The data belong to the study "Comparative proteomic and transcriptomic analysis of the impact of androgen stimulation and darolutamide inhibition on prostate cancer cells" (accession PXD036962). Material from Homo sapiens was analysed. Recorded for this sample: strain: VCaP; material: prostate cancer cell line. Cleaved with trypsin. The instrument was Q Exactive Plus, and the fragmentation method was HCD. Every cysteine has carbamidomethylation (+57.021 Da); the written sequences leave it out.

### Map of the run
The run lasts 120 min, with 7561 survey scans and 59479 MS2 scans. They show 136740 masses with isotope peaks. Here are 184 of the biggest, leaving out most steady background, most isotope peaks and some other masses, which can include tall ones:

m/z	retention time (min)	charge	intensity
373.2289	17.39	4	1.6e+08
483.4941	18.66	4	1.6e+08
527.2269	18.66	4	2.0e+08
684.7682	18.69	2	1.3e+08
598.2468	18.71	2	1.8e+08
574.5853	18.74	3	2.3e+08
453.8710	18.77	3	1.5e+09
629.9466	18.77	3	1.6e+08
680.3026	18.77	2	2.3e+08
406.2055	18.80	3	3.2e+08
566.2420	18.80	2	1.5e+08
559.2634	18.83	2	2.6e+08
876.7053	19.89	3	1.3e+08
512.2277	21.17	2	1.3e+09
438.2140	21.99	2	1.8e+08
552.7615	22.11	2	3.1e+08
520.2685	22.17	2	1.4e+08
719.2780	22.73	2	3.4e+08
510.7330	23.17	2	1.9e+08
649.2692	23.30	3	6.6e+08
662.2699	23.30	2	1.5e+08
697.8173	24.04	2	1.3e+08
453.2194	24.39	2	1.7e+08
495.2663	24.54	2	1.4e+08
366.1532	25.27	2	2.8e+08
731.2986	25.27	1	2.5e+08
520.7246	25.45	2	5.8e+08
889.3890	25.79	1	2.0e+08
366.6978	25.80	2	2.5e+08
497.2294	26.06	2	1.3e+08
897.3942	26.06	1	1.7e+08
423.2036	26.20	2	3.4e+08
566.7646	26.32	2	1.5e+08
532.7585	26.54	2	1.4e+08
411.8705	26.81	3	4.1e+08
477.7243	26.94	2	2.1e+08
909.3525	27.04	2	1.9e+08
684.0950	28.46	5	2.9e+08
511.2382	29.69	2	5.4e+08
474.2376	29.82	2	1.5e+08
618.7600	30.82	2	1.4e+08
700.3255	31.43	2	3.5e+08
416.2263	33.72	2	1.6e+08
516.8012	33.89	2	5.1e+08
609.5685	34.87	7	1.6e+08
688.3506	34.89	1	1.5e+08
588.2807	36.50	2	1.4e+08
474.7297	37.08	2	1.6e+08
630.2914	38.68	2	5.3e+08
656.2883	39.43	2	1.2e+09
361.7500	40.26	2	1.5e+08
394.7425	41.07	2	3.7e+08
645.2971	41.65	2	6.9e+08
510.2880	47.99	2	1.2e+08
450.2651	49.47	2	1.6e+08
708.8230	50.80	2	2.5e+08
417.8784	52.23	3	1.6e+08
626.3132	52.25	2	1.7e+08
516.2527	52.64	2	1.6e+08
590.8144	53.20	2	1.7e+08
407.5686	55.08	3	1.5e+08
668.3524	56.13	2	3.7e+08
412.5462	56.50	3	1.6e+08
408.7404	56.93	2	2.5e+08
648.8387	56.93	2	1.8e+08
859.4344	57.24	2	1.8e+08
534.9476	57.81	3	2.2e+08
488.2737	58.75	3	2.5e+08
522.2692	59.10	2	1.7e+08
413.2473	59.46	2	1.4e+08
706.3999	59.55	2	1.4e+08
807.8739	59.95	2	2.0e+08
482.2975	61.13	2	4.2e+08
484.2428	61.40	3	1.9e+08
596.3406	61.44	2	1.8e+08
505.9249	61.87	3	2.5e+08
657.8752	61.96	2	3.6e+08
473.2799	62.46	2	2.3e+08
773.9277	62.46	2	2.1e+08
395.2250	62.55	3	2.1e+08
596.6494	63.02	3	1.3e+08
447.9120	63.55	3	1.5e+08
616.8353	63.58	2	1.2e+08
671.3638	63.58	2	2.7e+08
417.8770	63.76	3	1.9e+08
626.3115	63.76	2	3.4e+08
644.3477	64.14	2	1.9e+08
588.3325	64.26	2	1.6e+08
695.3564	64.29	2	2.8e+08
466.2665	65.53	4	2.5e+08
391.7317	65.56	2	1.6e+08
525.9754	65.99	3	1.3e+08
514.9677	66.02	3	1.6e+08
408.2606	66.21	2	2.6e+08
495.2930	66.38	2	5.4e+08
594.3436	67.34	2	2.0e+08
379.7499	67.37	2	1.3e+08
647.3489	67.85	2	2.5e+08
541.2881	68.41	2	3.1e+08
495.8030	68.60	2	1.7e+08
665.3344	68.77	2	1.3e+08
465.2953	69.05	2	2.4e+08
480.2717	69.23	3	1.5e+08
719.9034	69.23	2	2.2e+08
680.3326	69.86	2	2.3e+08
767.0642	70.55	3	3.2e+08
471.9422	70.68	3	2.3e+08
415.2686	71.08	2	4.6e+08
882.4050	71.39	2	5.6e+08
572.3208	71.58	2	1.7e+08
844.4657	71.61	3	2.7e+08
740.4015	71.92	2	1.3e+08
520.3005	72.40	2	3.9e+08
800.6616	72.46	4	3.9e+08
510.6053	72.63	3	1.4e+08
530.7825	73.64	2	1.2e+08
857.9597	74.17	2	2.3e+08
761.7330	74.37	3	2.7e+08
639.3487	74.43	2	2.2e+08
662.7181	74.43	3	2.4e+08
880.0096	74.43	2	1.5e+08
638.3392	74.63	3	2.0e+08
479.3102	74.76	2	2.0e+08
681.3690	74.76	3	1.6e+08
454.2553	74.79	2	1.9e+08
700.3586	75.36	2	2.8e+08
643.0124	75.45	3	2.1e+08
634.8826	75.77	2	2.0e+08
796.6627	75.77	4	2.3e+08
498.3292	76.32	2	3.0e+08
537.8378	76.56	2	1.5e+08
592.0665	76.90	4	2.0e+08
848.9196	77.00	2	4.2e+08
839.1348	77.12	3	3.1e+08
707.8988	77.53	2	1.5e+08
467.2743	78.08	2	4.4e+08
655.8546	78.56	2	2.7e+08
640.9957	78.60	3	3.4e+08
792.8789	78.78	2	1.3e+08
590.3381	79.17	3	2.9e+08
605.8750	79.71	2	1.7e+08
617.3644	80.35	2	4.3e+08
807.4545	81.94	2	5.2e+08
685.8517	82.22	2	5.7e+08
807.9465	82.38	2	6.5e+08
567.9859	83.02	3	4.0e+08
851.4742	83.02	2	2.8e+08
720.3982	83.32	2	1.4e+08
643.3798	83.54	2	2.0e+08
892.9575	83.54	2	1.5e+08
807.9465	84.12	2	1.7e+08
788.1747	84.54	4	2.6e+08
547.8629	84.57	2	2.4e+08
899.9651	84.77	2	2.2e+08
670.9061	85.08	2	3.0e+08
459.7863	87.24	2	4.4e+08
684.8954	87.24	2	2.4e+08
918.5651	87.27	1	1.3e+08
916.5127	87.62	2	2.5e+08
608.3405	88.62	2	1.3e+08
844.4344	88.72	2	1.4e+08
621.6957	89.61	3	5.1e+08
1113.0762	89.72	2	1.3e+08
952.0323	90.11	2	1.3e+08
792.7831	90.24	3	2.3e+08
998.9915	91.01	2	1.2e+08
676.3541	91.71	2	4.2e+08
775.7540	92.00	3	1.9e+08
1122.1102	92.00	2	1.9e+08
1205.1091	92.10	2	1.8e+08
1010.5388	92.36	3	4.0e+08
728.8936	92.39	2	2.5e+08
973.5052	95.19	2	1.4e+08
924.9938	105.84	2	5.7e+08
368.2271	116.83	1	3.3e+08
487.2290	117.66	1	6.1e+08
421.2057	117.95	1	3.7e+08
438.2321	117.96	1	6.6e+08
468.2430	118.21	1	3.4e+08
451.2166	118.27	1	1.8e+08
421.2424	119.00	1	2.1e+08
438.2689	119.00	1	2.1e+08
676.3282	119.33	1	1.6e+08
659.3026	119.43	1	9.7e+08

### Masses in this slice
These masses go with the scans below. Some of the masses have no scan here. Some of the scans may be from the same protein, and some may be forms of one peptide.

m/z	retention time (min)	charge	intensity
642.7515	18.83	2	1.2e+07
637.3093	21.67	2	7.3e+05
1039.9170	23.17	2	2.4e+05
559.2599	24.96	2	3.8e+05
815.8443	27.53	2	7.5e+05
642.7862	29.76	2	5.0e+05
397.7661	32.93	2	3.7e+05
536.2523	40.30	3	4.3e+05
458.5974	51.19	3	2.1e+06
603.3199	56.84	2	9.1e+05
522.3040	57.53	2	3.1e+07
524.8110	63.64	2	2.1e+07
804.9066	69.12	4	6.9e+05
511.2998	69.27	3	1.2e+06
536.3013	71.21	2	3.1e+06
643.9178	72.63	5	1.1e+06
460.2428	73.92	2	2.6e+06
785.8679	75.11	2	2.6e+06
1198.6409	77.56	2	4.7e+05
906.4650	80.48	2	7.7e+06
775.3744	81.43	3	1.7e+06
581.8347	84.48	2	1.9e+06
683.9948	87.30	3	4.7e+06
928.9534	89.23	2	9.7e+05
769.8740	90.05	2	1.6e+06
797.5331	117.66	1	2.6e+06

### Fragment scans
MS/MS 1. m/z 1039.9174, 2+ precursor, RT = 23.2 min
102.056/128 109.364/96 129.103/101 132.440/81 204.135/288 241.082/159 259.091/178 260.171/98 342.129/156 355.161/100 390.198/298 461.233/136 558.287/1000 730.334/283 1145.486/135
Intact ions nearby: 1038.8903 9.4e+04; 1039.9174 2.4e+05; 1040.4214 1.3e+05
Top hit: ETEEQDSDSAEQGDPAGEGK, 90%
Source protein: Tripartite motif-containing protein 16 (TRIM16, O95361)
Peak annotations:
m/z 558.29: y6
m/z 390.20: y4
m/z 204.14: y2
m/z 730.33: y8
m/z 259.09: int(EE)
m/z 241.08: int(EE-H2O)
m/z 342.13: b3-H2O
m/z 461.23: y5
m/z 1145.49: y12
m/z 102.06: a1
m/z 129.10: y1-H2O
m/z 355.16: int(PAGE)

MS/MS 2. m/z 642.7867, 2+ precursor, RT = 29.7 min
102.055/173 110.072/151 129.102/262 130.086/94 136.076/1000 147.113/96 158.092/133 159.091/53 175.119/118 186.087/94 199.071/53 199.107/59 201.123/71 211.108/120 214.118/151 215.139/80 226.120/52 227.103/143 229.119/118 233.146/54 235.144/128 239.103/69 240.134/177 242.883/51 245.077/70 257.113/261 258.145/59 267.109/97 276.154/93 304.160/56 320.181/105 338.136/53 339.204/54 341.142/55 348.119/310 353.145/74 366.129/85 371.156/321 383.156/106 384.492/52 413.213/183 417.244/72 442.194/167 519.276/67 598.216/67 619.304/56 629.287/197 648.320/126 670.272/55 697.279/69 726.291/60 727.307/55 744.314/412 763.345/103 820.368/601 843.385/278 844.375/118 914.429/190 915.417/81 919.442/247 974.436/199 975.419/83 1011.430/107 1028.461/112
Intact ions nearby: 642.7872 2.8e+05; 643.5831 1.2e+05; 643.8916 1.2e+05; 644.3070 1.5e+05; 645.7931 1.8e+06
Top hit: [Formyl]-EVNAVDSEHEK, 85%
Source protein: Insulin-degrading enzyme (IDE, P14735)
Peak annotations:
m/z 744.31: y6
m/z 371.16: b3
m/z 843.39: y7
m/z 129.10: y1-H2O
m/z 257.11: b2
m/z 629.29: y5
m/z 914.43: y8
m/z 413.21: y3
m/z 102.06: E immonium
m/z 442.19: b4
m/z 110.07: H immonium
m/z 229.12: a2
m/z 1028.46: y9
m/z 1011.43: y9-NH3
m/z 147.11: y1
m/z 130.09: y1-NH3
m/z 276.15: y2
m/z 353.15: b3-H2O
m/z 239.10: b2-H2O
m/z 726.29: b7-NH3
m/z 258.15: y2-H2O

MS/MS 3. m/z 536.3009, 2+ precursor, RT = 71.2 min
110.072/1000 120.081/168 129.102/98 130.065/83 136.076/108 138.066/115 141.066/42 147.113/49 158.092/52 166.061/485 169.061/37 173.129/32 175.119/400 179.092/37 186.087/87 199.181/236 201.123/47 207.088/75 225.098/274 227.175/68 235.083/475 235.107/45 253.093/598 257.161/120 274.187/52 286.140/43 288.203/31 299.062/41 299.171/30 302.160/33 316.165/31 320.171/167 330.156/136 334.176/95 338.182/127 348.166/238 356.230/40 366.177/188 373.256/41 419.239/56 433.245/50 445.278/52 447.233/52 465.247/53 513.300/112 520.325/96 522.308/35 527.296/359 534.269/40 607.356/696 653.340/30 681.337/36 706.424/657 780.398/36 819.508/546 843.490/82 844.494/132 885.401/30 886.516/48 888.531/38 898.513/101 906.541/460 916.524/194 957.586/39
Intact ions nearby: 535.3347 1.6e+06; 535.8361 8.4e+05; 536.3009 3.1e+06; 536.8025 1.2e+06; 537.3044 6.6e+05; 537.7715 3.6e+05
Top hit: [Formyl]-HSLVSFVVR, 90%
Source protein: Spondin-2 (SPON2, Q9BUD6)
Peak annotations:
m/z 110.07: H immonium
m/z 607.36: y5
m/z 706.42: y6
m/z 253.09: b2
m/z 819.51: y7
m/z 166.06: b1
m/z 235.08: b2-H2O
m/z 906.54: y8
m/z 175.12: y1
m/z 527.30: p-H2O++
m/z 225.10: a2
m/z 348.17: b3-H2O
m/z 366.18: b3
m/z 120.08: F immonium
m/z 338.18: a3
m/z 257.16: y2-NH3
m/z 138.07: a1
m/z 520.33: y4
m/z 334.18: int(VSF)
m/z 465.25: b4
m/z 158.09: y1-NH3
m/z 447.23: b4-H2O
m/z 274.19: y2
m/z 433.25: int(VSFV)
m/z 201.12: int(SL)
m/z 235.11: int(SF)
m/z 373.26: y3
m/z 534.27: b5-H2O
m/z 356.23: y3-NH3
m/z 888.53: y8-H2O
m/z 780.40: b7-H2O
m/z 681.34: b6-H2O
m/z 173.13: int(SL-CO)
m/z 316.17: int(VSF-H2O)

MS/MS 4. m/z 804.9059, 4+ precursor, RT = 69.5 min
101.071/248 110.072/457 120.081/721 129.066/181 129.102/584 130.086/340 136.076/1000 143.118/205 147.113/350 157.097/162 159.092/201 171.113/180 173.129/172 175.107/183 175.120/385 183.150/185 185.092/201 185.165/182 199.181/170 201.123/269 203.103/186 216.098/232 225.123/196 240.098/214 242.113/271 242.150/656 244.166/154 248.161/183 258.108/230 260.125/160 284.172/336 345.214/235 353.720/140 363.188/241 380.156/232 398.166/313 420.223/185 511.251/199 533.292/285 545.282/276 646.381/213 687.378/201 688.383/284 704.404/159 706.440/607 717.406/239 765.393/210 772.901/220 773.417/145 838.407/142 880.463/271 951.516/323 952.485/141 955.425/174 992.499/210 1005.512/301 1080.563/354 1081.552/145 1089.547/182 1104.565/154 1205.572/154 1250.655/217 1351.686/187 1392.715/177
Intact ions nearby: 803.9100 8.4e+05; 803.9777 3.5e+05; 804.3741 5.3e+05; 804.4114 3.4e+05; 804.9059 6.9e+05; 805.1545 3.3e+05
Top hit: QTWTYLQDERAGREQTGLEAYALGLDTK at M+3, 90%
Source protein: Lanosterol synthase (LSS, P48449)
Peak annotations:
m/z 136.08: Y immonium
m/z 242.15: int(ALG)
m/z 129.10: y1-H2O
m/z 1080.56: y10
m/z 147.11: y1
m/z 130.09: y1-NH3
m/z 951.52: y9
m/z 533.29: y5
m/z 880.46: y8
m/z 101.07: a1
m/z 363.19: y3
m/z 717.41: y7
m/z 1250.66: y12
m/z 646.38: y6
m/z 159.09: W immonium
m/z 1351.69: y13
m/z 248.16: y2
m/z 1089.55: y20++

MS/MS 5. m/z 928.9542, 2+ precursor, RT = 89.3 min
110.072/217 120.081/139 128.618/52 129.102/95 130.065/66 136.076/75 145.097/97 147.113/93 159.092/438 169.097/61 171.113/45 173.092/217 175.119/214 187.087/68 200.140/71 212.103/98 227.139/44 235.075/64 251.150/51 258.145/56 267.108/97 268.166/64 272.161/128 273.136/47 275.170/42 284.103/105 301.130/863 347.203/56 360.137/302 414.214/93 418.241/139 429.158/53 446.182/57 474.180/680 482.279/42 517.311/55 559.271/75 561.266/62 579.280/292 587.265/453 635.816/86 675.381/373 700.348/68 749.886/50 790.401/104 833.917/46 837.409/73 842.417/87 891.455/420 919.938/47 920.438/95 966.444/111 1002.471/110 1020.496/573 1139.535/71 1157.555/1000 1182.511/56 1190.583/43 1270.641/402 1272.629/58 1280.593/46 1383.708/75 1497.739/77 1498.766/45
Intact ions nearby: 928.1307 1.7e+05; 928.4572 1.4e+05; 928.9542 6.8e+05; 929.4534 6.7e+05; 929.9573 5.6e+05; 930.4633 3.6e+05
Top hit: [Acetyl]-MWNLLHETDSAVATAR, 99%
Source protein: Glutamate carboxypeptidase 2 (FOLH1, Q04609)
Peak annotations:
m/z 1157.56: y11
m/z 301.13: int(WN)
m/z 474.18: b3
m/z 1020.50: y10
m/z 587.27: b4
m/z 159.09: W immonium
m/z 891.46: y9
m/z 1270.64: y12
m/z 675.38: y7
m/z 360.14: b2
m/z 579.28: y11++
m/z 173.09: int(AT)
m/z 110.07: H immonium
m/z 175.12: y1
m/z 418.24: y4
m/z 272.16: int(VAT)
m/z 966.44: b7
m/z 1002.47: y10-H2O
m/z 790.40: y8
m/z 145.10: int(AT-CO)
m/z 267.11: int(HE)
m/z 920.44: p-NH3++
m/z 414.21: int(WNL)
m/z 842.42: y15++
m/z 635.82: y12++
m/z 1383.71: y13
m/z 559.27: a4
m/z 837.41: b6
m/z 1139.54: y11-H2O
m/z 700.35: b5
m/z 446.18: a3
m/z 347.20: y3
m/z 1182.51: b9
m/z 258.15: int(SAV)
m/z 517.31: y5
m/z 251.15: int(LH)
m/z 273.14: int(WN-CO)
m/z 919.94: p-H2O++
m/z 833.92: y15-NH3++
m/z 171.11: int(AV)

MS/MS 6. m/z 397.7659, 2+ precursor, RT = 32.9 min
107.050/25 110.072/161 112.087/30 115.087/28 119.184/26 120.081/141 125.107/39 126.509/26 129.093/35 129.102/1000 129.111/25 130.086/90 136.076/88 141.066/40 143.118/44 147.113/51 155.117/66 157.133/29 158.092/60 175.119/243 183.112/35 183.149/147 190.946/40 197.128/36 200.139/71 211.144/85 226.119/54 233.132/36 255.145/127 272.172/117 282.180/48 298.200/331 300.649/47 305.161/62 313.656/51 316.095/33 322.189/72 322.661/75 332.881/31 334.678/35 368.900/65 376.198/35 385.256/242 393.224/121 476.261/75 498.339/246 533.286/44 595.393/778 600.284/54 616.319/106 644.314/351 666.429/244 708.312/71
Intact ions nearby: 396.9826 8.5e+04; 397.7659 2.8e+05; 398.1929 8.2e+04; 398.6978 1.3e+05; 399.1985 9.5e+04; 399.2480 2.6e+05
Top hit: KAPLLPR, 99%
Source protein: General transcription factor 3C polypeptide 2 (GTF3C2, Q8WUA4)
Peak annotations:
m/z 595.39: y5
m/z 298.20: y5++
m/z 498.34: y4
m/z 666.43: y6
m/z 175.12: y1
m/z 385.26: y3
m/z 183.15: int(PL-CO)
m/z 255.15: y2-NH3
m/z 272.17: y2
m/z 211.14: int(PL)
m/z 200.14: b2
m/z 158.09: y1-NH3
m/z 282.18: int(APL)
m/z 197.13: b4-NH3++
m/z 183.11: b2-NH3
m/z 112.09: R-NH3 immonium

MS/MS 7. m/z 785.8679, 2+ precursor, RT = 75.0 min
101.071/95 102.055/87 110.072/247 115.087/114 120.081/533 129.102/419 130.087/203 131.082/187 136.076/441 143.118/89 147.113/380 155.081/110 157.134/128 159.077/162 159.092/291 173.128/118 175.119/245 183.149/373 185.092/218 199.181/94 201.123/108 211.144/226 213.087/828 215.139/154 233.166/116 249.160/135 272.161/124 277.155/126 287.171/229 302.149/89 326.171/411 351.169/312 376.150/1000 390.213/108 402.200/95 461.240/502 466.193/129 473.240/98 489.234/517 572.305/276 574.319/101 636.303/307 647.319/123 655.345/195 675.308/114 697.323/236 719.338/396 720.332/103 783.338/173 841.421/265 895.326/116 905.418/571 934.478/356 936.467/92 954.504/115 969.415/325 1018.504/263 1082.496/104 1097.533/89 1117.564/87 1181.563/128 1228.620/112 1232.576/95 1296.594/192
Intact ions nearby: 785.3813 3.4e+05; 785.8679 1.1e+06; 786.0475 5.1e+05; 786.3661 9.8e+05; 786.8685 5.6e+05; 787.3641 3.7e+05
Top hit: IPDYLWM[Oxidation]GLDGM[Oxidation]K, 99%
Source protein: Lanosterol synthase (LSS, P48449)
Peak annotations:
m/z 376.15: int(PDY)
m/z 905.42: y8-CH4SO
m/z 489.23: b4
m/z 461.24: a4
m/z 136.08: Y immonium
m/z 129.10: y1-H2O
m/z 326.17: b3
m/z 719.34: y7-CH4SO
m/z 147.11: y1
m/z 183.15: a2
m/z 969.42: y8
m/z 351.17: y3
m/z 636.30: y6
m/z 159.09: W immonium
m/z 572.31: y6-CH4SO
m/z 1018.50: y9-CH4SO
m/z 287.17: y3-CH4SO
m/z 211.14: b2
m/z 130.09: y1-NH3
m/z 1296.59: y11-CH4SO
m/z 783.34: y7
m/z 466.19: y4
m/z 1181.56: y10-CH4SO
m/z 675.31: int(PDYLW)
m/z 1082.50: y9
m/z 402.20: y4-CH4SO

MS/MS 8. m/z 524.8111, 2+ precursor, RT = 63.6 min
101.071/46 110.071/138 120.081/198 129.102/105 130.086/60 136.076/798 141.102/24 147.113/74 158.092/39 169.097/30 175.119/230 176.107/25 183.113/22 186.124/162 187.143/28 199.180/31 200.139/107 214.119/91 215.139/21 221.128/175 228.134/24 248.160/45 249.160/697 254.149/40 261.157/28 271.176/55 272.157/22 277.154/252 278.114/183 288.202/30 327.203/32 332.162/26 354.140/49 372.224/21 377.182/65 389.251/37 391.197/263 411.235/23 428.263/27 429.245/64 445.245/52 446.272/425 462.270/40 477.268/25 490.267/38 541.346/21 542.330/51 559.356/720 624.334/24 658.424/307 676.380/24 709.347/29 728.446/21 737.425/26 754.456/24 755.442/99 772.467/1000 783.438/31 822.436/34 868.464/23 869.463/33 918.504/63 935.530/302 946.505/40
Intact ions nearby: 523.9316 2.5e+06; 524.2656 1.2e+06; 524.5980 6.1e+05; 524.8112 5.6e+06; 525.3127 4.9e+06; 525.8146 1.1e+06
Top hit: IYNVIGTLR, 99%
Source protein: Glutamate carboxypeptidase 2 (FOLH1, Q04609) (or a close relative)
Peak annotations:
m/z 772.47: y7
m/z 136.08: Y immonium
m/z 559.36: y5
m/z 249.16: a2
m/z 446.27: y4
m/z 658.42: y6
m/z 935.53: y8
m/z 391.20: b3
m/z 277.15: b2
m/z 175.12: y1
m/z 278.11: int(YN)
m/z 186.12: int(NV-CO)
m/z 755.44: y7-NH3
m/z 214.12: int(NV)
m/z 377.18: int(YNV)
m/z 429.25: y4-NH3
m/z 918.50: y8-NH3
m/z 271.18: y2-NH3
m/z 542.33: y5-NH3
m/z 462.27: a4
m/z 158.09: y1-NH3
m/z 490.27: b4
m/z 389.25: y3
m/z 327.20: int(NVI)
m/z 288.20: y2
m/z 187.14: int(TL-CO)
m/z 428.26: y4-H2O
m/z 754.46: y7-H2O
m/z 541.35: y5-H2O
m/z 372.22: y3-NH3
m/z 215.14: int(TL)

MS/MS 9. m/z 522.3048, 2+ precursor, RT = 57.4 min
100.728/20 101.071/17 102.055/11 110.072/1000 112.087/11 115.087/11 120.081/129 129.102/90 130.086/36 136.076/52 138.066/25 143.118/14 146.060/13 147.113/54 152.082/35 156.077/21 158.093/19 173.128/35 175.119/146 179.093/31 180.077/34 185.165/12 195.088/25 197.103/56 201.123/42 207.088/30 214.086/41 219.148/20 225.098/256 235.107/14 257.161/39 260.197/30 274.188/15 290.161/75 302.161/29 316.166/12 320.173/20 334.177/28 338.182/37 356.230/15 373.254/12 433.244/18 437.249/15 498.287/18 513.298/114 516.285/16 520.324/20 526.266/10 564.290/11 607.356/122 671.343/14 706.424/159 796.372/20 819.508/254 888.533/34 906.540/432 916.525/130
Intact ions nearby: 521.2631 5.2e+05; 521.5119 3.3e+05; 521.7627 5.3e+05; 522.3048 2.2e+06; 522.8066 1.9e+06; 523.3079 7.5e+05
Compared with scan 3, the neutral mass is about 27.99 Da lighter. Shared peaks include that scan's y1, y2, y3, y4, y5, y6, y7 and y8. Shifted by that mass: scan 3's b2 to 225.10, b3 to 338.18, b4 to 437.25.
Top hit: HSLVSFVVR, 99%
Source protein: Spondin-2 (SPON2, Q9BUD6)
Peak annotations:
m/z 110.07: H immonium
m/z 906.54: y8
m/z 225.10: b2
m/z 819.51: y7
m/z 706.42: y6
m/z 175.12: y1
m/z 120.08: F immonium
m/z 607.36: y5
m/z 513.30: p-H2O++
m/z 197.10: a2
m/z 201.12: int(SL)
m/z 257.16: y2-NH3
m/z 338.18: b3
m/z 173.13: int(SL-CO)
m/z 888.53: y8-H2O
m/z 207.09: b2-H2O
m/z 334.18: int(VSF)
m/z 520.32: y4
m/z 320.17: b3-H2O
m/z 158.09: y1-NH3
m/z 433.24: int(VSFV)
m/z 274.19: y2
m/z 437.25: b4
m/z 356.23: y3-NH3
m/z 235.11: int(SF)
m/z 316.17: int(VSF-H2O)
m/z 373.25: y3
m/z 112.09: R-NH3 immonium

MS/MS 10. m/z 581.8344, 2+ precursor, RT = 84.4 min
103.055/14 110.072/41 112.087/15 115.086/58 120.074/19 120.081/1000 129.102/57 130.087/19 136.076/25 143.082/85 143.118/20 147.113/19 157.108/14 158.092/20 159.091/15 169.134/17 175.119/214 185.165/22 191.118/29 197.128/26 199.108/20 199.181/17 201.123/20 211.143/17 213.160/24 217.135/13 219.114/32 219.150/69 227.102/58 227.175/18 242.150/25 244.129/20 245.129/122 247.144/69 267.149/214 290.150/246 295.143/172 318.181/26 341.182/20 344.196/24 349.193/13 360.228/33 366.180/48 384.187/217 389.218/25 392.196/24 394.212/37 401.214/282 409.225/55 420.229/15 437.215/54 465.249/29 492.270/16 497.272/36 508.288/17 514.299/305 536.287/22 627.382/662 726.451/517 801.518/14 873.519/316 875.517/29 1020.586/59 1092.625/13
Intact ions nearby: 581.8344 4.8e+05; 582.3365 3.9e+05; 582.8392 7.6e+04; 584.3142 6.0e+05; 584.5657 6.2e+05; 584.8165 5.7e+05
Top hit: AAFFVLLPER, 99%
Source protein: Bcl-2-related ovarian killer protein (BOK, Q9UMX3)
Peak annotations:
m/z 120.08: F immonium
m/z 627.38: y5
m/z 726.45: y6
m/z 873.52: y7
m/z 514.30: y4
m/z 401.21: y3
m/z 290.15: b3
m/z 384.19: y3-NH3
m/z 175.12: y1
m/z 267.15: int(FF-CO)
m/z 295.14: int(FF)
m/z 143.08: b2
m/z 247.14: int(FV)
m/z 219.15: int(FV-CO)
m/z 1020.59: y8
m/z 115.09: a2
m/z 227.10: int(PE)
m/z 409.23: a4
m/z 437.22: b4
m/z 366.18: int(AFF)
m/z 394.21: int(FFV)
m/z 497.27: y4-NH3
m/z 360.23: int(FVL)
m/z 219.11: int(AF)
m/z 465.25: int(AFFV)
m/z 191.12: int(AF-CO)
m/z 213.16: int(VL)
m/z 536.29: b5
m/z 185.17: int(VL-CO)
m/z 199.11: int(PE-CO)
m/z 158.09: y1-NH3
m/z 227.18: int(LL)
m/z 508.29: a5
m/z 199.18: int(LL-CO)
m/z 211.14: int(LP)
m/z 112.09: R-NH3 immonium
m/z 157.11: y1-H2O

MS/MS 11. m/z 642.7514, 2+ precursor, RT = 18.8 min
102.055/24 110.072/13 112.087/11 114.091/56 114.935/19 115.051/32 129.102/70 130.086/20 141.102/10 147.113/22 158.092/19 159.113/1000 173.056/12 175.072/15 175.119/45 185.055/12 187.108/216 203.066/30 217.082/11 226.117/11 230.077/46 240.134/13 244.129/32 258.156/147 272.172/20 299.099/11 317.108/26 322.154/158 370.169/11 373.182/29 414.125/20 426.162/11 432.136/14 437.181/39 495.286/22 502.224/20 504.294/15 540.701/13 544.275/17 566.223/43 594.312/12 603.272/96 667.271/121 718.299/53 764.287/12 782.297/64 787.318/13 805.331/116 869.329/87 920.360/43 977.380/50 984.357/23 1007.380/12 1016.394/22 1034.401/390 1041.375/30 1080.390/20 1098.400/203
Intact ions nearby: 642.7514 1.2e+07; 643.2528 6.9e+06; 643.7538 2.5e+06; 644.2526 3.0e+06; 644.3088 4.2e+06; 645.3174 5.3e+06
Top hit: SVGGDSDTEDM[Oxidation]R, 99%
Source protein: Protein TASOR (TASOR, Q9UK61)
Peak annotations:
m/z 159.11: a2
m/z 1034.40: y10-CH4SO
m/z 187.11: b2
m/z 1098.40: y10
m/z 322.15: y2
m/z 258.16: y2-CH4SO
m/z 667.27: y5
m/z 805.33: y7-CH4SO
m/z 603.27: y5-CH4SO
m/z 869.33: y7
m/z 782.30: y6
m/z 718.30: y6-CH4SO
m/z 977.38: y9-CH4SO
m/z 230.08: int(GGD)
m/z 175.12: y1
m/z 566.22: y4
m/z 920.36: y8-CH4SO
m/z 437.18: y3
m/z 115.05: int(GG)
m/z 244.13: b3
m/z 1041.38: y9
m/z 203.07: int(DS)
m/z 373.18: y3-CH4SO
m/z 317.11: int(GGDS)
m/z 102.06: E immonium
m/z 984.36: y8
m/z 1080.39: y10-H2O
m/z 502.22: y4-CH4SO
m/z 158.09: y1-NH3
m/z 175.07: int(DS-CO)
m/z 540.70: y10-H2O++
m/z 764.29: y6-H2O
m/z 185.06: int(DS-H2O)
m/z 173.06: int(GD)
m/z 426.16: y7-H2O++
m/z 226.12: b3-H2O
m/z 112.09: R-NH3 immonium
m/z 217.08: int(DT)

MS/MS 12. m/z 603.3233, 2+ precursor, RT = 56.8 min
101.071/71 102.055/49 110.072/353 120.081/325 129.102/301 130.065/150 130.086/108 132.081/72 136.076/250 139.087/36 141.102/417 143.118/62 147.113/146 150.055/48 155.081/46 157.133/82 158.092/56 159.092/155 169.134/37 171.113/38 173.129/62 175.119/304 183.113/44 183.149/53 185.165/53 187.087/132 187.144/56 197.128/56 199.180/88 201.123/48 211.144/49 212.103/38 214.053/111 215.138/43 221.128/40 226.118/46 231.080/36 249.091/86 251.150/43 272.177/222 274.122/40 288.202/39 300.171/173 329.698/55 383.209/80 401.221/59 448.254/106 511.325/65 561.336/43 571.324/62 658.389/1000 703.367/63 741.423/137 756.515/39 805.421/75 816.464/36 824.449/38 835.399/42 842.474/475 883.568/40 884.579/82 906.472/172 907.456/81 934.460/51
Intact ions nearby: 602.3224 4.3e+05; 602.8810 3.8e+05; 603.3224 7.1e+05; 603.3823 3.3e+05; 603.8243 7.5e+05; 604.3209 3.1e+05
Top hit: LWTM[Oxidation]PISSVR, 99%
Source protein: Protein polybromo-1 (PBRM1, Q86U86)
Peak annotations:
m/z 658.39: y6
m/z 842.47: y8-CH4SO
m/z 175.12: y1
m/z 272.18: a2
m/z 300.17: b2
m/z 906.47: y8
m/z 159.09: W immonium
m/z 741.42: y7-CH4SO
m/z 448.25: y4
m/z 383.21: b3-H2O
m/z 805.42: y7
m/z 571.32: p-CH4SO++
m/z 401.22: b3
m/z 158.09: y1-NH3
m/z 329.70: y6++
m/z 561.34: y5

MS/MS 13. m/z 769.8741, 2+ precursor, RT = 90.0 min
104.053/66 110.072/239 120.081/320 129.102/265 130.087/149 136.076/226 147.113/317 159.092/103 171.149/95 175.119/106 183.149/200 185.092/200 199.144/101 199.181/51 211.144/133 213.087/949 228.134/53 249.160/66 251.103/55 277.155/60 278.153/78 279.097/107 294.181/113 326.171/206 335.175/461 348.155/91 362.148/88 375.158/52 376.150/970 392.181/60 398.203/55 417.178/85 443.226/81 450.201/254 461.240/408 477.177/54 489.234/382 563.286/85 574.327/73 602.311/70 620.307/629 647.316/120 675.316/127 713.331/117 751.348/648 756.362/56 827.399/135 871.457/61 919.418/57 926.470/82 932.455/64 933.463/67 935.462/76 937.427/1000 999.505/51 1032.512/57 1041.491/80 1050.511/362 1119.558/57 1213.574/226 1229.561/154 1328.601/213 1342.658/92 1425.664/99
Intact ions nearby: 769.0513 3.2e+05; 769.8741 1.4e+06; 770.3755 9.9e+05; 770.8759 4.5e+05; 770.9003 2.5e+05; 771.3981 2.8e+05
Relative to scan 7, the neutral mass is about 31.99 Da lighter. The peaks in common include that scan's b2, b3, b4 and y1. Moved by the same mass: scan 7's y7 to 751.35, y8 to 937.43, y9 to 1050.51.
Top hit: IPDYLWMGLDGMK, 99%
Source protein: Lanosterol synthase (LSS, P48449)
Peak annotations:
m/z 937.43: y8
m/z 376.15: int(PDY)
m/z 213.09: int(PD)
m/z 751.35: y7
m/z 620.31: y6
m/z 335.18: y3
m/z 461.24: a4
m/z 489.23: b4
m/z 1050.51: y9
m/z 147.11: y1
m/z 129.10: y1-H2O
m/z 450.20: y4
m/z 136.08: Y immonium
m/z 1213.57: y10
m/z 1328.60: y11
m/z 326.17: b3
m/z 185.09: int(PD-CO)
m/z 183.15: a2
m/z 130.09: y1-NH3
m/z 211.14: b2
m/z 675.32: int(PDYLW)
m/z 713.33: y12++
m/z 279.10: int(DY)
m/z 159.09: W immonium
m/z 1425.66: y12
m/z 417.18: int(MGLD)
m/z 563.29: y5
m/z 278.15: y2
m/z 104.05: M immonium
m/z 249.16: int(YL-CO)
m/z 277.16: int(YL)
m/z 392.18: int(DYL)
m/z 919.42: y8-H2O
m/z 251.10: int(DY-CO)

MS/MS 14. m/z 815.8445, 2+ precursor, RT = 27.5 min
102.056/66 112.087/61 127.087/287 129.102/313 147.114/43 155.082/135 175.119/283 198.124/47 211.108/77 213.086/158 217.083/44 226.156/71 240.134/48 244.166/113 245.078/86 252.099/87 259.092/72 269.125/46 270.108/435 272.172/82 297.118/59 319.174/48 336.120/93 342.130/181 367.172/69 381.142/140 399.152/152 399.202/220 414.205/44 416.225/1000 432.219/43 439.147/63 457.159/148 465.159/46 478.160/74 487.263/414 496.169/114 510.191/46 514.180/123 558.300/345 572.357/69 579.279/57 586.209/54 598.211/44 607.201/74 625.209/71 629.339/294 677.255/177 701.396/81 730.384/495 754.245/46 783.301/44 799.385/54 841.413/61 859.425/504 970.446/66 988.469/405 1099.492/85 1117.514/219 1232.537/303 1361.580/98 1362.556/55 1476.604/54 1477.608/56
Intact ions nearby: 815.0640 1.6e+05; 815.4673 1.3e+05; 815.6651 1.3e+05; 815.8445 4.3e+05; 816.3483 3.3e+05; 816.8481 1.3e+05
Top hit: GPDEDEEETAAAPGSR, 99%
Source protein: Putative transmembrane protein INAFM2 (INAFM2, P0DMQ5)
Peak annotations:
m/z 416.23: y4
m/z 859.43: y9
m/z 730.38: y8
m/z 270.11: b3
m/z 487.26: y5
m/z 988.47: y10
m/z 558.30: y6
m/z 1232.54: y12
m/z 629.34: y7
m/z 127.09: a2
m/z 175.12: y1
m/z 399.20: y4-NH3
m/z 1117.51: y11
m/z 342.13: int(PDE)
m/z 213.09: int(PD)
m/z 399.15: b4
m/z 457.16: int(PDED)
m/z 381.14: b4-H2O
m/z 155.08: b2
m/z 514.18: b5
m/z 496.17: b5-H2O
m/z 1361.58: y13
m/z 252.10: b3-H2O
m/z 245.08: int(DE)
m/z 1099.49: y11-H2O
m/z 259.09: int(EE)
m/z 625.21: b6-H2O
m/z 102.06: E immonium
m/z 112.09: R-NH3 immonium
m/z 841.41: y9-H2O
m/z 1477.61: y14 isotope
m/z 1476.60: y14
m/z 240.13: int(AAP)
m/z 319.17: y3
m/z 754.25: b7-H2O
m/z 217.08: int(DE-CO)

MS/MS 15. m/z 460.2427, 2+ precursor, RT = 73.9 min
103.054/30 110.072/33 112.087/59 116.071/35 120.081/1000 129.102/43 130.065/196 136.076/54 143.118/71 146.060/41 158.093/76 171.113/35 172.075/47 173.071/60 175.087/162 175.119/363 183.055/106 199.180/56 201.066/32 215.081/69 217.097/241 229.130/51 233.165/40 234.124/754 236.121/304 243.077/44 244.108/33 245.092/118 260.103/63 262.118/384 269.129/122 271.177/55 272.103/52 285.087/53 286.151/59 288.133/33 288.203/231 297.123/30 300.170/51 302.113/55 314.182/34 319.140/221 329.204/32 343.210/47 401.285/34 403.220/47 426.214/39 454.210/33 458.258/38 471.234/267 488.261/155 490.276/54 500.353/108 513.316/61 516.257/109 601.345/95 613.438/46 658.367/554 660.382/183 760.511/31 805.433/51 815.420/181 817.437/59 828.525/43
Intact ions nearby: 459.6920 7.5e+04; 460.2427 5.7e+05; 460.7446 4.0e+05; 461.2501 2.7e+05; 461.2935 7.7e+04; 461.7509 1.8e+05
Top hit: NFNQQLR, 45%
Source protein: Isoform 3 of 3-keto-steroid reductase/17-beta-hydroxysteroid dehydrogenase 7 (HSD17B7, P56937-3), if the peptide is right
Peak annotations:
m/z 120.08: F immonium
m/z 234.12: a2
m/z 658.37: y5
m/z 262.12: b2
m/z 175.12: y1
m/z 288.20: y2
m/z 245.09: b2-NH3
m/z 158.09: y1-NH3
m/z 112.09: R-NH3 immonium
m/z 271.18: y2-NH3
m/z 805.43: y6
m/z 403.22: y6++
m/z 244.11: b2-H2O

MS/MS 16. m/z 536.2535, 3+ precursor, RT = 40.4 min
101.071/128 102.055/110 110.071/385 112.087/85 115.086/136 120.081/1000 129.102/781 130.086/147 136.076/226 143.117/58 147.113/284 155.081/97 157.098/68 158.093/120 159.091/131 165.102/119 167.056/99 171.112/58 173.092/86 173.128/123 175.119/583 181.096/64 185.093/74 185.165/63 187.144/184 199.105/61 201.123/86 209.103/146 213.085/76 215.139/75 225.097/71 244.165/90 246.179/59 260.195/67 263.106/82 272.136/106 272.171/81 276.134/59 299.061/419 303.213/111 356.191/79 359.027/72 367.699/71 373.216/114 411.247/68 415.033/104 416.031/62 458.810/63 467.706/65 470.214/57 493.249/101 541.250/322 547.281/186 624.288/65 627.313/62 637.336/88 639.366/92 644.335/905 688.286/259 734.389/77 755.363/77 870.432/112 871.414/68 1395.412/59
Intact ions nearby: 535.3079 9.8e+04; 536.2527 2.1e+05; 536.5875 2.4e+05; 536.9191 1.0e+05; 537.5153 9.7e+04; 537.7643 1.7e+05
Top hit: AHFNAM[Oxidation]FQPSSPTR, 99%
Source protein: General transcription factor 3C polypeptide 2 (GTF3C2, Q8WUA4)
Peak annotations:
m/z 120.08: F immonium
m/z 644.34: y6
m/z 175.12: y1
m/z 110.07: H immonium
m/z 541.25: b5
m/z 688.29: b6
m/z 547.28: y5
m/z 209.10: b2
m/z 101.07: Q immonium
m/z 158.09: y1-NH3
m/z 373.22: y3
m/z 112.09: R-NH3 immonium
m/z 356.19: y3-NH3
m/z 755.36: y7-NH3
m/z 185.09: int(PS)
m/z 157.10: int(PS-CO)
m/z 624.29: b6-CH4SO
m/z 627.31: y6-NH3
m/z 276.13: int(FQ)
m/z 470.21: b4

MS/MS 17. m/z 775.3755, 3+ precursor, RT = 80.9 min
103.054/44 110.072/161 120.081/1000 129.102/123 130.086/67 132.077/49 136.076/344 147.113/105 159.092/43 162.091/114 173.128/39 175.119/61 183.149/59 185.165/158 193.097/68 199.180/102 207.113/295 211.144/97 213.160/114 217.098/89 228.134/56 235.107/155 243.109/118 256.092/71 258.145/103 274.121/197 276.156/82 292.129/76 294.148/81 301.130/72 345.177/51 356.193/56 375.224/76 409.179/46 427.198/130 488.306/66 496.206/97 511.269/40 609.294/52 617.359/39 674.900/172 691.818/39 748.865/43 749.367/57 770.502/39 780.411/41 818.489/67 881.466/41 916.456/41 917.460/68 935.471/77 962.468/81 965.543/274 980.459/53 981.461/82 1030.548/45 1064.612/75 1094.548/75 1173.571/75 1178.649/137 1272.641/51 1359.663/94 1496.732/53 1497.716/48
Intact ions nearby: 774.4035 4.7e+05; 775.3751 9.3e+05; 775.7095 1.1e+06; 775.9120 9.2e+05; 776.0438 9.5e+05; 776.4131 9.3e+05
Top hit: FSGYPLYHSVYETYELVEK, 99%
Source protein: Glutamate carboxypeptidase 2 (FOLH1, Q04609) (or a close relative)
Peak annotations:
m/z 120.08: F immonium
m/z 136.08: Y immonium
m/z 207.11: a2
m/z 274.12: b3-H2O
m/z 110.07: H immonium
m/z 185.17: int(LV-CO)
m/z 235.11: b2
m/z 129.10: y1-H2O
m/z 213.16: int(LV)
m/z 147.11: y1
m/z 258.15: y2-H2O
m/z 211.14: int(PL)
m/z 1359.66: y11
m/z 217.10: b2-H2O
m/z 276.16: y2
m/z 935.47: y15++
m/z 375.22: y3
m/z 292.13: b3
m/z 1173.57: y9
m/z 301.13: int(YH)
m/z 130.09: y1-NH3
m/z 488.31: y4
m/z 183.15: int(PL-CO)
m/z 749.37: y12++ isotope
m/z 1496.73: y12
m/z 1272.64: y10
m/z 748.87: y12++
m/z 780.41: y6
m/z 881.47: y7
m/z 511.27: int(PLYH)
m/z 617.36: y5

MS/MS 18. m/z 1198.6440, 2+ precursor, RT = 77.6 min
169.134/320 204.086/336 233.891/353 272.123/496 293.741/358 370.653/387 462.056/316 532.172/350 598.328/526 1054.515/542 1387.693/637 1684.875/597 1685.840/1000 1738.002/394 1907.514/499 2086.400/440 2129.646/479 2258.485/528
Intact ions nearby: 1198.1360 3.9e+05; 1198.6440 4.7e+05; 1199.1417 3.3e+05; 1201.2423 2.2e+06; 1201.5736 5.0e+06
Top hit: GIAEAVGLPSIPVHPIGYYDAQK at M+1, 50%
Source protein: Glutamate carboxypeptidase 2 (FOLH1, Q04609), if the peptide is right
Peak annotations:
m/z 1387.69: y12
m/z 1684.88: y15
m/z 1054.52: y9
m/z 598.33: b7
m/z 272.12: int(AEA)

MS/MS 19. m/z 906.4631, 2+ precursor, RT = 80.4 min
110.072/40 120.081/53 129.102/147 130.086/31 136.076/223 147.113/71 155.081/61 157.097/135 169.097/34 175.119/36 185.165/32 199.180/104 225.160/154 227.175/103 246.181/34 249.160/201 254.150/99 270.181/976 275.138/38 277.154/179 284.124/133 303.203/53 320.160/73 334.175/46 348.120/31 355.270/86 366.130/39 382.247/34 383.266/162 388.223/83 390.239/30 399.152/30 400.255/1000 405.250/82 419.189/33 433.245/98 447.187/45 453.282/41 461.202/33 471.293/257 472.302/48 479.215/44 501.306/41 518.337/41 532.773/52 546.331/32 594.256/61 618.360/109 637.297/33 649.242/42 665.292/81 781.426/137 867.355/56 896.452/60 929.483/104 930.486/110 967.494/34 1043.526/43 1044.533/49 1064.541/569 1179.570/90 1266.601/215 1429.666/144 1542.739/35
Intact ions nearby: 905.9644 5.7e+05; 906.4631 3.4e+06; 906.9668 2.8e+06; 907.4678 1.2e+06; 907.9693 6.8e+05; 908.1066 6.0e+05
Top hit: GVILYSDPADYFAPGVK, 99%
Source protein: Glutamate carboxypeptidase 2 (FOLH1, Q04609)
Peak annotations:
m/z 400.26: y4
m/z 270.18: b3
m/z 1064.54: y10
m/z 471.29: y5
m/z 136.08: Y immonium
m/z 1266.60: y12
m/z 249.16: int(LY-CO)
m/z 277.15: int(LY)
m/z 383.27: b4
m/z 129.10: a2
m/z 1429.67: y13
m/z 781.43: y7
m/z 157.10: b2
m/z 284.12: int(DPA)
m/z 618.36: y6
m/z 199.18: int(IL-CO)
m/z 227.18: int(IL)
m/z 254.15: int(PGV)
m/z 1179.57: y11
m/z 355.27: a4
m/z 665.29: int(PADYFA)
m/z 147.11: y1
m/z 155.08: int(PG)
m/z 594.26: int(PADYF)
m/z 896.45: y8
m/z 120.08: F immonium
m/z 303.20: y3
m/z 532.77: y10++
m/z 447.19: int(PADY)
m/z 479.22: int(LYSD)
m/z 518.34: a5
m/z 366.13: int(YSD)
m/z 1542.74: y14
m/z 246.18: y2
m/z 382.25: y4-H2O
m/z 169.10: int(PA)
m/z 967.49: y9
m/z 546.33: b5
m/z 348.12: int(YSD-H2O)
m/z 130.09: y1-NH3
m/z 390.24: int(ILY)
m/z 399.15: int(DPAD)

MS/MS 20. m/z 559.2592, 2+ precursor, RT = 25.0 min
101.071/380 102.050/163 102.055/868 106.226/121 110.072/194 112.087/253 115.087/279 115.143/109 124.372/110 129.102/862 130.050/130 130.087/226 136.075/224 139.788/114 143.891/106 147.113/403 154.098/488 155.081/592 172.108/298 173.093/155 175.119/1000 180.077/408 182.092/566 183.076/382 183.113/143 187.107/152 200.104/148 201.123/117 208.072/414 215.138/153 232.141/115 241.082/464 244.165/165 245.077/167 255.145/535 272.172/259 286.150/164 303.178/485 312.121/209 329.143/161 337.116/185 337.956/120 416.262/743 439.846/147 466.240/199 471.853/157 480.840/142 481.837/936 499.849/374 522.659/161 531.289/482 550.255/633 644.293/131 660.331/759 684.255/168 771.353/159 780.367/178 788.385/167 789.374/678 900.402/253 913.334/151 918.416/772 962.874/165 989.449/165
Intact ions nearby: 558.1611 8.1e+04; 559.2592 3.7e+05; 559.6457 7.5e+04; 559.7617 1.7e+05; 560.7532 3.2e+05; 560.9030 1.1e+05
Top hit: QAEEEDLQR, 99%
Source protein: Rabenosyn-5 (RBSN, Q9H1K0)
Peak annotations:
m/z 175.12: y1
m/z 102.06: E immonium
m/z 918.42: y7
m/z 660.33: y5
m/z 416.26: y3
m/z 789.37: y6
m/z 550.26: p-H2O++
m/z 182.09: b2-H2O
m/z 303.18: y2
m/z 531.29: y4
m/z 183.08: b2-NH3
m/z 101.07: a1
m/z 172.11: a2
m/z 112.09: R-NH3 immonium
m/z 900.40: y7-H2O
m/z 312.12: b3-NH3
m/z 245.08: int(ED)
m/z 989.45: y8
m/z 286.15: y2-NH3
m/z 329.14: b3
m/z 200.10: b2

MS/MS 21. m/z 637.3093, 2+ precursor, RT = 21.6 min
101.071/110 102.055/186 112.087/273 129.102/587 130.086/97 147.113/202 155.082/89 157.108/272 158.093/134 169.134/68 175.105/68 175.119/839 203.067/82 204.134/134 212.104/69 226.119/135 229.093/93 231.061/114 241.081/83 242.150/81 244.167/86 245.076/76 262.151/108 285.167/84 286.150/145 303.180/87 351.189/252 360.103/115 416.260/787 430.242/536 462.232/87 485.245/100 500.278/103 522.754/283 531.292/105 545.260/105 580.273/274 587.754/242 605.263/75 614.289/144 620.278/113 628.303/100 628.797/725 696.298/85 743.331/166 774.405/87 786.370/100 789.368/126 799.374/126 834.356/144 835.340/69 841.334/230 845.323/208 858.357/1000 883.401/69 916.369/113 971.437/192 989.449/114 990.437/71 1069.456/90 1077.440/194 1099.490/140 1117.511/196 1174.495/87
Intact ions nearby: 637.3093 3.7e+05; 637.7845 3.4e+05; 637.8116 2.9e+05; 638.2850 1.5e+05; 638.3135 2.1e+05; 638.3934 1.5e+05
Compared with scan 20, the neutral mass is about 156.10 Da heavier. Recurring here: scan 20's y1, y2, y3, y4, y6 and y8. Moved by the same mass: that scan's b3 to 485.25 (b4 here).
Top hit: RQAEEEDLQR, 99%
Source protein: Rabenosyn-5 (RBSN, Q9H1K0)
Peak annotations:
m/z 858.36: b7
m/z 175.12: y1
m/z 416.26: y3
m/z 628.80: p-NH3++
m/z 112.09: R-NH3 immonium
m/z 157.11: y1-H2O
m/z 841.33: b7-NH3
m/z 1117.51: y9
m/z 971.44: b8
m/z 102.06: E immonium
m/z 743.33: b6
m/z 286.15: y2-NH3
m/z 614.29: b5
m/z 1099.49: b9
m/z 158.09: y1-NH3
m/z 789.37: y6
m/z 989.45: y8
m/z 101.07: Q immonium
m/z 531.29: y4
m/z 485.25: b4
m/z 628.30: p-H2O++
m/z 303.18: y2
m/z 285.17: b2
m/z 242.15: int(LQ)
m/z 245.08: int(ED)
Probable second peptide in the scan: VPGGEQEDAESR/2 at m/z 637.29, with y2 262.15, y4 462.23, y7 834.36, y10 1077.44, y11 1174.50

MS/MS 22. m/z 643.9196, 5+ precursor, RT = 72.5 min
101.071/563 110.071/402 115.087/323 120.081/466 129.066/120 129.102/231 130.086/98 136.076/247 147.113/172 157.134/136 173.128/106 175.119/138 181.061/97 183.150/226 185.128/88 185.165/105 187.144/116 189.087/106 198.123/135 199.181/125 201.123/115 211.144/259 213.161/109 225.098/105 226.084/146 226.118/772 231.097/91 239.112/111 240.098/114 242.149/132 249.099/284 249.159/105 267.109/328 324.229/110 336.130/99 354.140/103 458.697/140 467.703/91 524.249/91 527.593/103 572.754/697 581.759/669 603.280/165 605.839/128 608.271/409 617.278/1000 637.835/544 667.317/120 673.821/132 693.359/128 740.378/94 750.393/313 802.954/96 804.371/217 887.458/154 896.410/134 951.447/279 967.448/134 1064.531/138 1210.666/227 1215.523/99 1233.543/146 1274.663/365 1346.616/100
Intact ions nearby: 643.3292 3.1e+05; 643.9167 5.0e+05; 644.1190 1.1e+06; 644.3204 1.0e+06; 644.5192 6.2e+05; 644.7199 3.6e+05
Top hit: EHSSLGHADLDALQQNPQPLIFHMEM[Oxidation]LK, 55%; or EHSSLGHADLDALQQNPQPLIFHM[Oxidation]EMLK, 45%
The doubt is over which residue is modified.
Source protein: AH receptor-interacting protein (AIP, O00170)
Peak annotations (first sequence):
m/z 617.28: b12++
m/z 226.12: int(PQ)
m/z 572.75: b11-H2O++
m/z 581.76: b11++
m/z 101.07: Q immonium
m/z 637.84: y10++
m/z 120.08: F immonium
m/z 608.27: b12-H2O++
m/z 110.07: H immonium
m/z 1274.66: y10
m/z 267.11: b2
m/z 750.39: y12++
m/z 249.10: b2-H2O
m/z 951.45: y7
m/z 211.14: int(PL)
m/z 129.10: y1-H2O
m/z 1210.67: y10-CH4SO
m/z 183.15: int(PL-CO)
m/z 804.37: y6
m/z 147.11: y1
m/z 1233.54: b12
m/z 458.70: b9-H2O++
m/z 1064.53: y8
m/z 157.13: int(AL-CO)
m/z 198.12: int(PQ-CO)
m/z 242.15: int(LQ)
m/z 673.82: b13++
m/z 693.36: y11-NH3++
m/z 605.84: y10-CH4SO++
m/z 667.32: y5
m/z 201.12: int(SL)
m/z 239.11: a2
m/z 324.23: int(PLI)
m/z 173.13: int(SL-CO)
m/z 225.10: int(HS)
m/z 354.14: b3
m/z 1346.62: b13
m/z 336.13: b3-H2O
m/z 1215.52: b12-H2O
m/z 130.09: y1-NH3
m/z 740.38: y6-CH4SO
m/z 467.70: b9++
m/z 524.25: b10++
m/z 185.13: int(AL)

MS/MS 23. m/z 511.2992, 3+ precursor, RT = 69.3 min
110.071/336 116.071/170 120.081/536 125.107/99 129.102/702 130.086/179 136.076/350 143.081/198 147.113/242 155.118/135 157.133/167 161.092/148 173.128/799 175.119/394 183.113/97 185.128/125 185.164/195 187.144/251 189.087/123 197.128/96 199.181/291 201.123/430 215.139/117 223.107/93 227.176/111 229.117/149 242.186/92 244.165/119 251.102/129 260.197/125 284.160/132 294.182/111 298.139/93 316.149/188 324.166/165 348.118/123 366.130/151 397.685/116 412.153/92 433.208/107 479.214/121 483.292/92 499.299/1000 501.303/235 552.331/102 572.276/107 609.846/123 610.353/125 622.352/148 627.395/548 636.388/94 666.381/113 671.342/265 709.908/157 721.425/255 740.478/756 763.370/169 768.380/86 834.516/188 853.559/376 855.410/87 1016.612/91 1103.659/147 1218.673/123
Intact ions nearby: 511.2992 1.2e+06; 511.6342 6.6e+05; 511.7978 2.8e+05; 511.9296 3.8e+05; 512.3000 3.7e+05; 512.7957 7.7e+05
Top hit: LSLDSYLLKPVQR, 99%
Source protein: Guanine nucleotide exchange factor DBS (MCF2L, O15068)
Peak annotations:
m/z 499.30: y4
m/z 173.13: a2
m/z 740.48: y6
m/z 627.40: y5
m/z 201.12: b2
m/z 175.12: y1
m/z 853.56: y7
m/z 136.08: Y immonium
m/z 199.18: int(LL-CO)
m/z 316.15: int(SLD)
m/z 709.91: y12++
m/z 366.13: int(DSY)
m/z 229.12: int(LD)
m/z 1103.66: y9
m/z 251.10: int(SY)
m/z 610.35: y10++ isotope
m/z 348.12: int(DSY-H2O)
m/z 609.85: y10++
m/z 1218.67: y10
m/z 479.21: int(LDSY)
m/z 666.38: y11++
m/z 227.18: int(LL)
m/z 552.33: y9++
m/z 183.11: b2-H2O
m/z 197.13: int(PV)
m/z 223.11: int(SY-CO)
m/z 298.14: int(SLD-H2O)
m/z 242.19: int(LK)
m/z 1016.61: y8

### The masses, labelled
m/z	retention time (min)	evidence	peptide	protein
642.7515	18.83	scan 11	SVGGDSDTEDM[Oxidation]R	TASOR
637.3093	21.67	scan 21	RQAEEEDLQR	RBSN
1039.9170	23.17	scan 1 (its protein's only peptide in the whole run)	ETEEQDSDSAEQGDPAGEGK	TRIM16 (rests on one peptide)
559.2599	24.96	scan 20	QAEEEDLQR	RBSN
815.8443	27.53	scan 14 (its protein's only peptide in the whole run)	GPDEDEEETAAAPGSR	INAFM2 (rests on one peptide)
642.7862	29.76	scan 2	[Formyl]-EVNAVDSEHEK	IDE
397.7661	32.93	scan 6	KAPLLPR	GTF3C2
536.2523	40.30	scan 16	AHFNAM[Oxidation]FQPSSPTR	GTF3C2
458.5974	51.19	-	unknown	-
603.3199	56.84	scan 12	LWTM[Oxidation]PISSVR	PBRM1
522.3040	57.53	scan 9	HSLVSFVVR	SPON2
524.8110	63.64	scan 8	IYNVIGTLR	FOLH1 (or a close relative)
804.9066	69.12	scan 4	QTWTYLQDERAGREQTGLEAYALGLDTK at M+3	LSS
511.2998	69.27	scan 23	LSLDSYLLKPVQR	MCF2L
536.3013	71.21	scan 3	[Formyl]-HSLVSFVVR	SPON2
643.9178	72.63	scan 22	EHSSLGHADLDALQQNPQPLIFHMEM[Oxidation]LK (site uncertain)	AIP
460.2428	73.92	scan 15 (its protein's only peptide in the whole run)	NFNQQLR (only a guess)	HSD17B7, if the peptide is right (rests on one peptide)
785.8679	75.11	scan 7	IPDYLWM[Oxidation]GLDGM[Oxidation]K	LSS
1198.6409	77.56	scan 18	GIAEAVGLPSIPVHPIGYYDAQK at M+1 (only a guess)	FOLH1, if the peptide is right
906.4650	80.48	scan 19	GVILYSDPADYFAPGVK	FOLH1
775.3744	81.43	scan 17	FSGYPLYHSVYETYELVEK	FOLH1 (or a close relative)
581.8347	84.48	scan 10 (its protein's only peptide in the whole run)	AAFFVLLPER	BOK (rests on one peptide)
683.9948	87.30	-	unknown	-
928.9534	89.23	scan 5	[Acetyl]-MWNLLHETDSAVATAR	FOLH1
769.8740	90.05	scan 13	IPDYLWMGLDGMK	LSS
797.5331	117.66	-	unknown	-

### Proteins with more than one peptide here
- Scans 4, 7 and 13: 2 peptides of Lanosterol synthase (LSS, P48449). These scans cover residues 34-61 and 365-377 of its 732 residues.
- Scans 5, 8, 17 and 19: 4 peptides of Glutamate carboxypeptidase 2 (FOLH1, Q04609). These scans cover residues 1-16, 224-240, 355-363 and 546-564 of its 750 residues. 2 of the peptides could also come from a close relative. Scan 18 may belong here too.
- Scans 6 and 16: 2 peptides of General transcription factor 3C polypeptide 2 (GTF3C2, Q8WUA4). These scans cover residues 489-495 and 883-896 of its 911 residues.
- Scans 20 and 21: 2 peptides of Rabenosyn-5 (RBSN, Q9H1K0). These scans cover residues 510-519 of its 784 residues.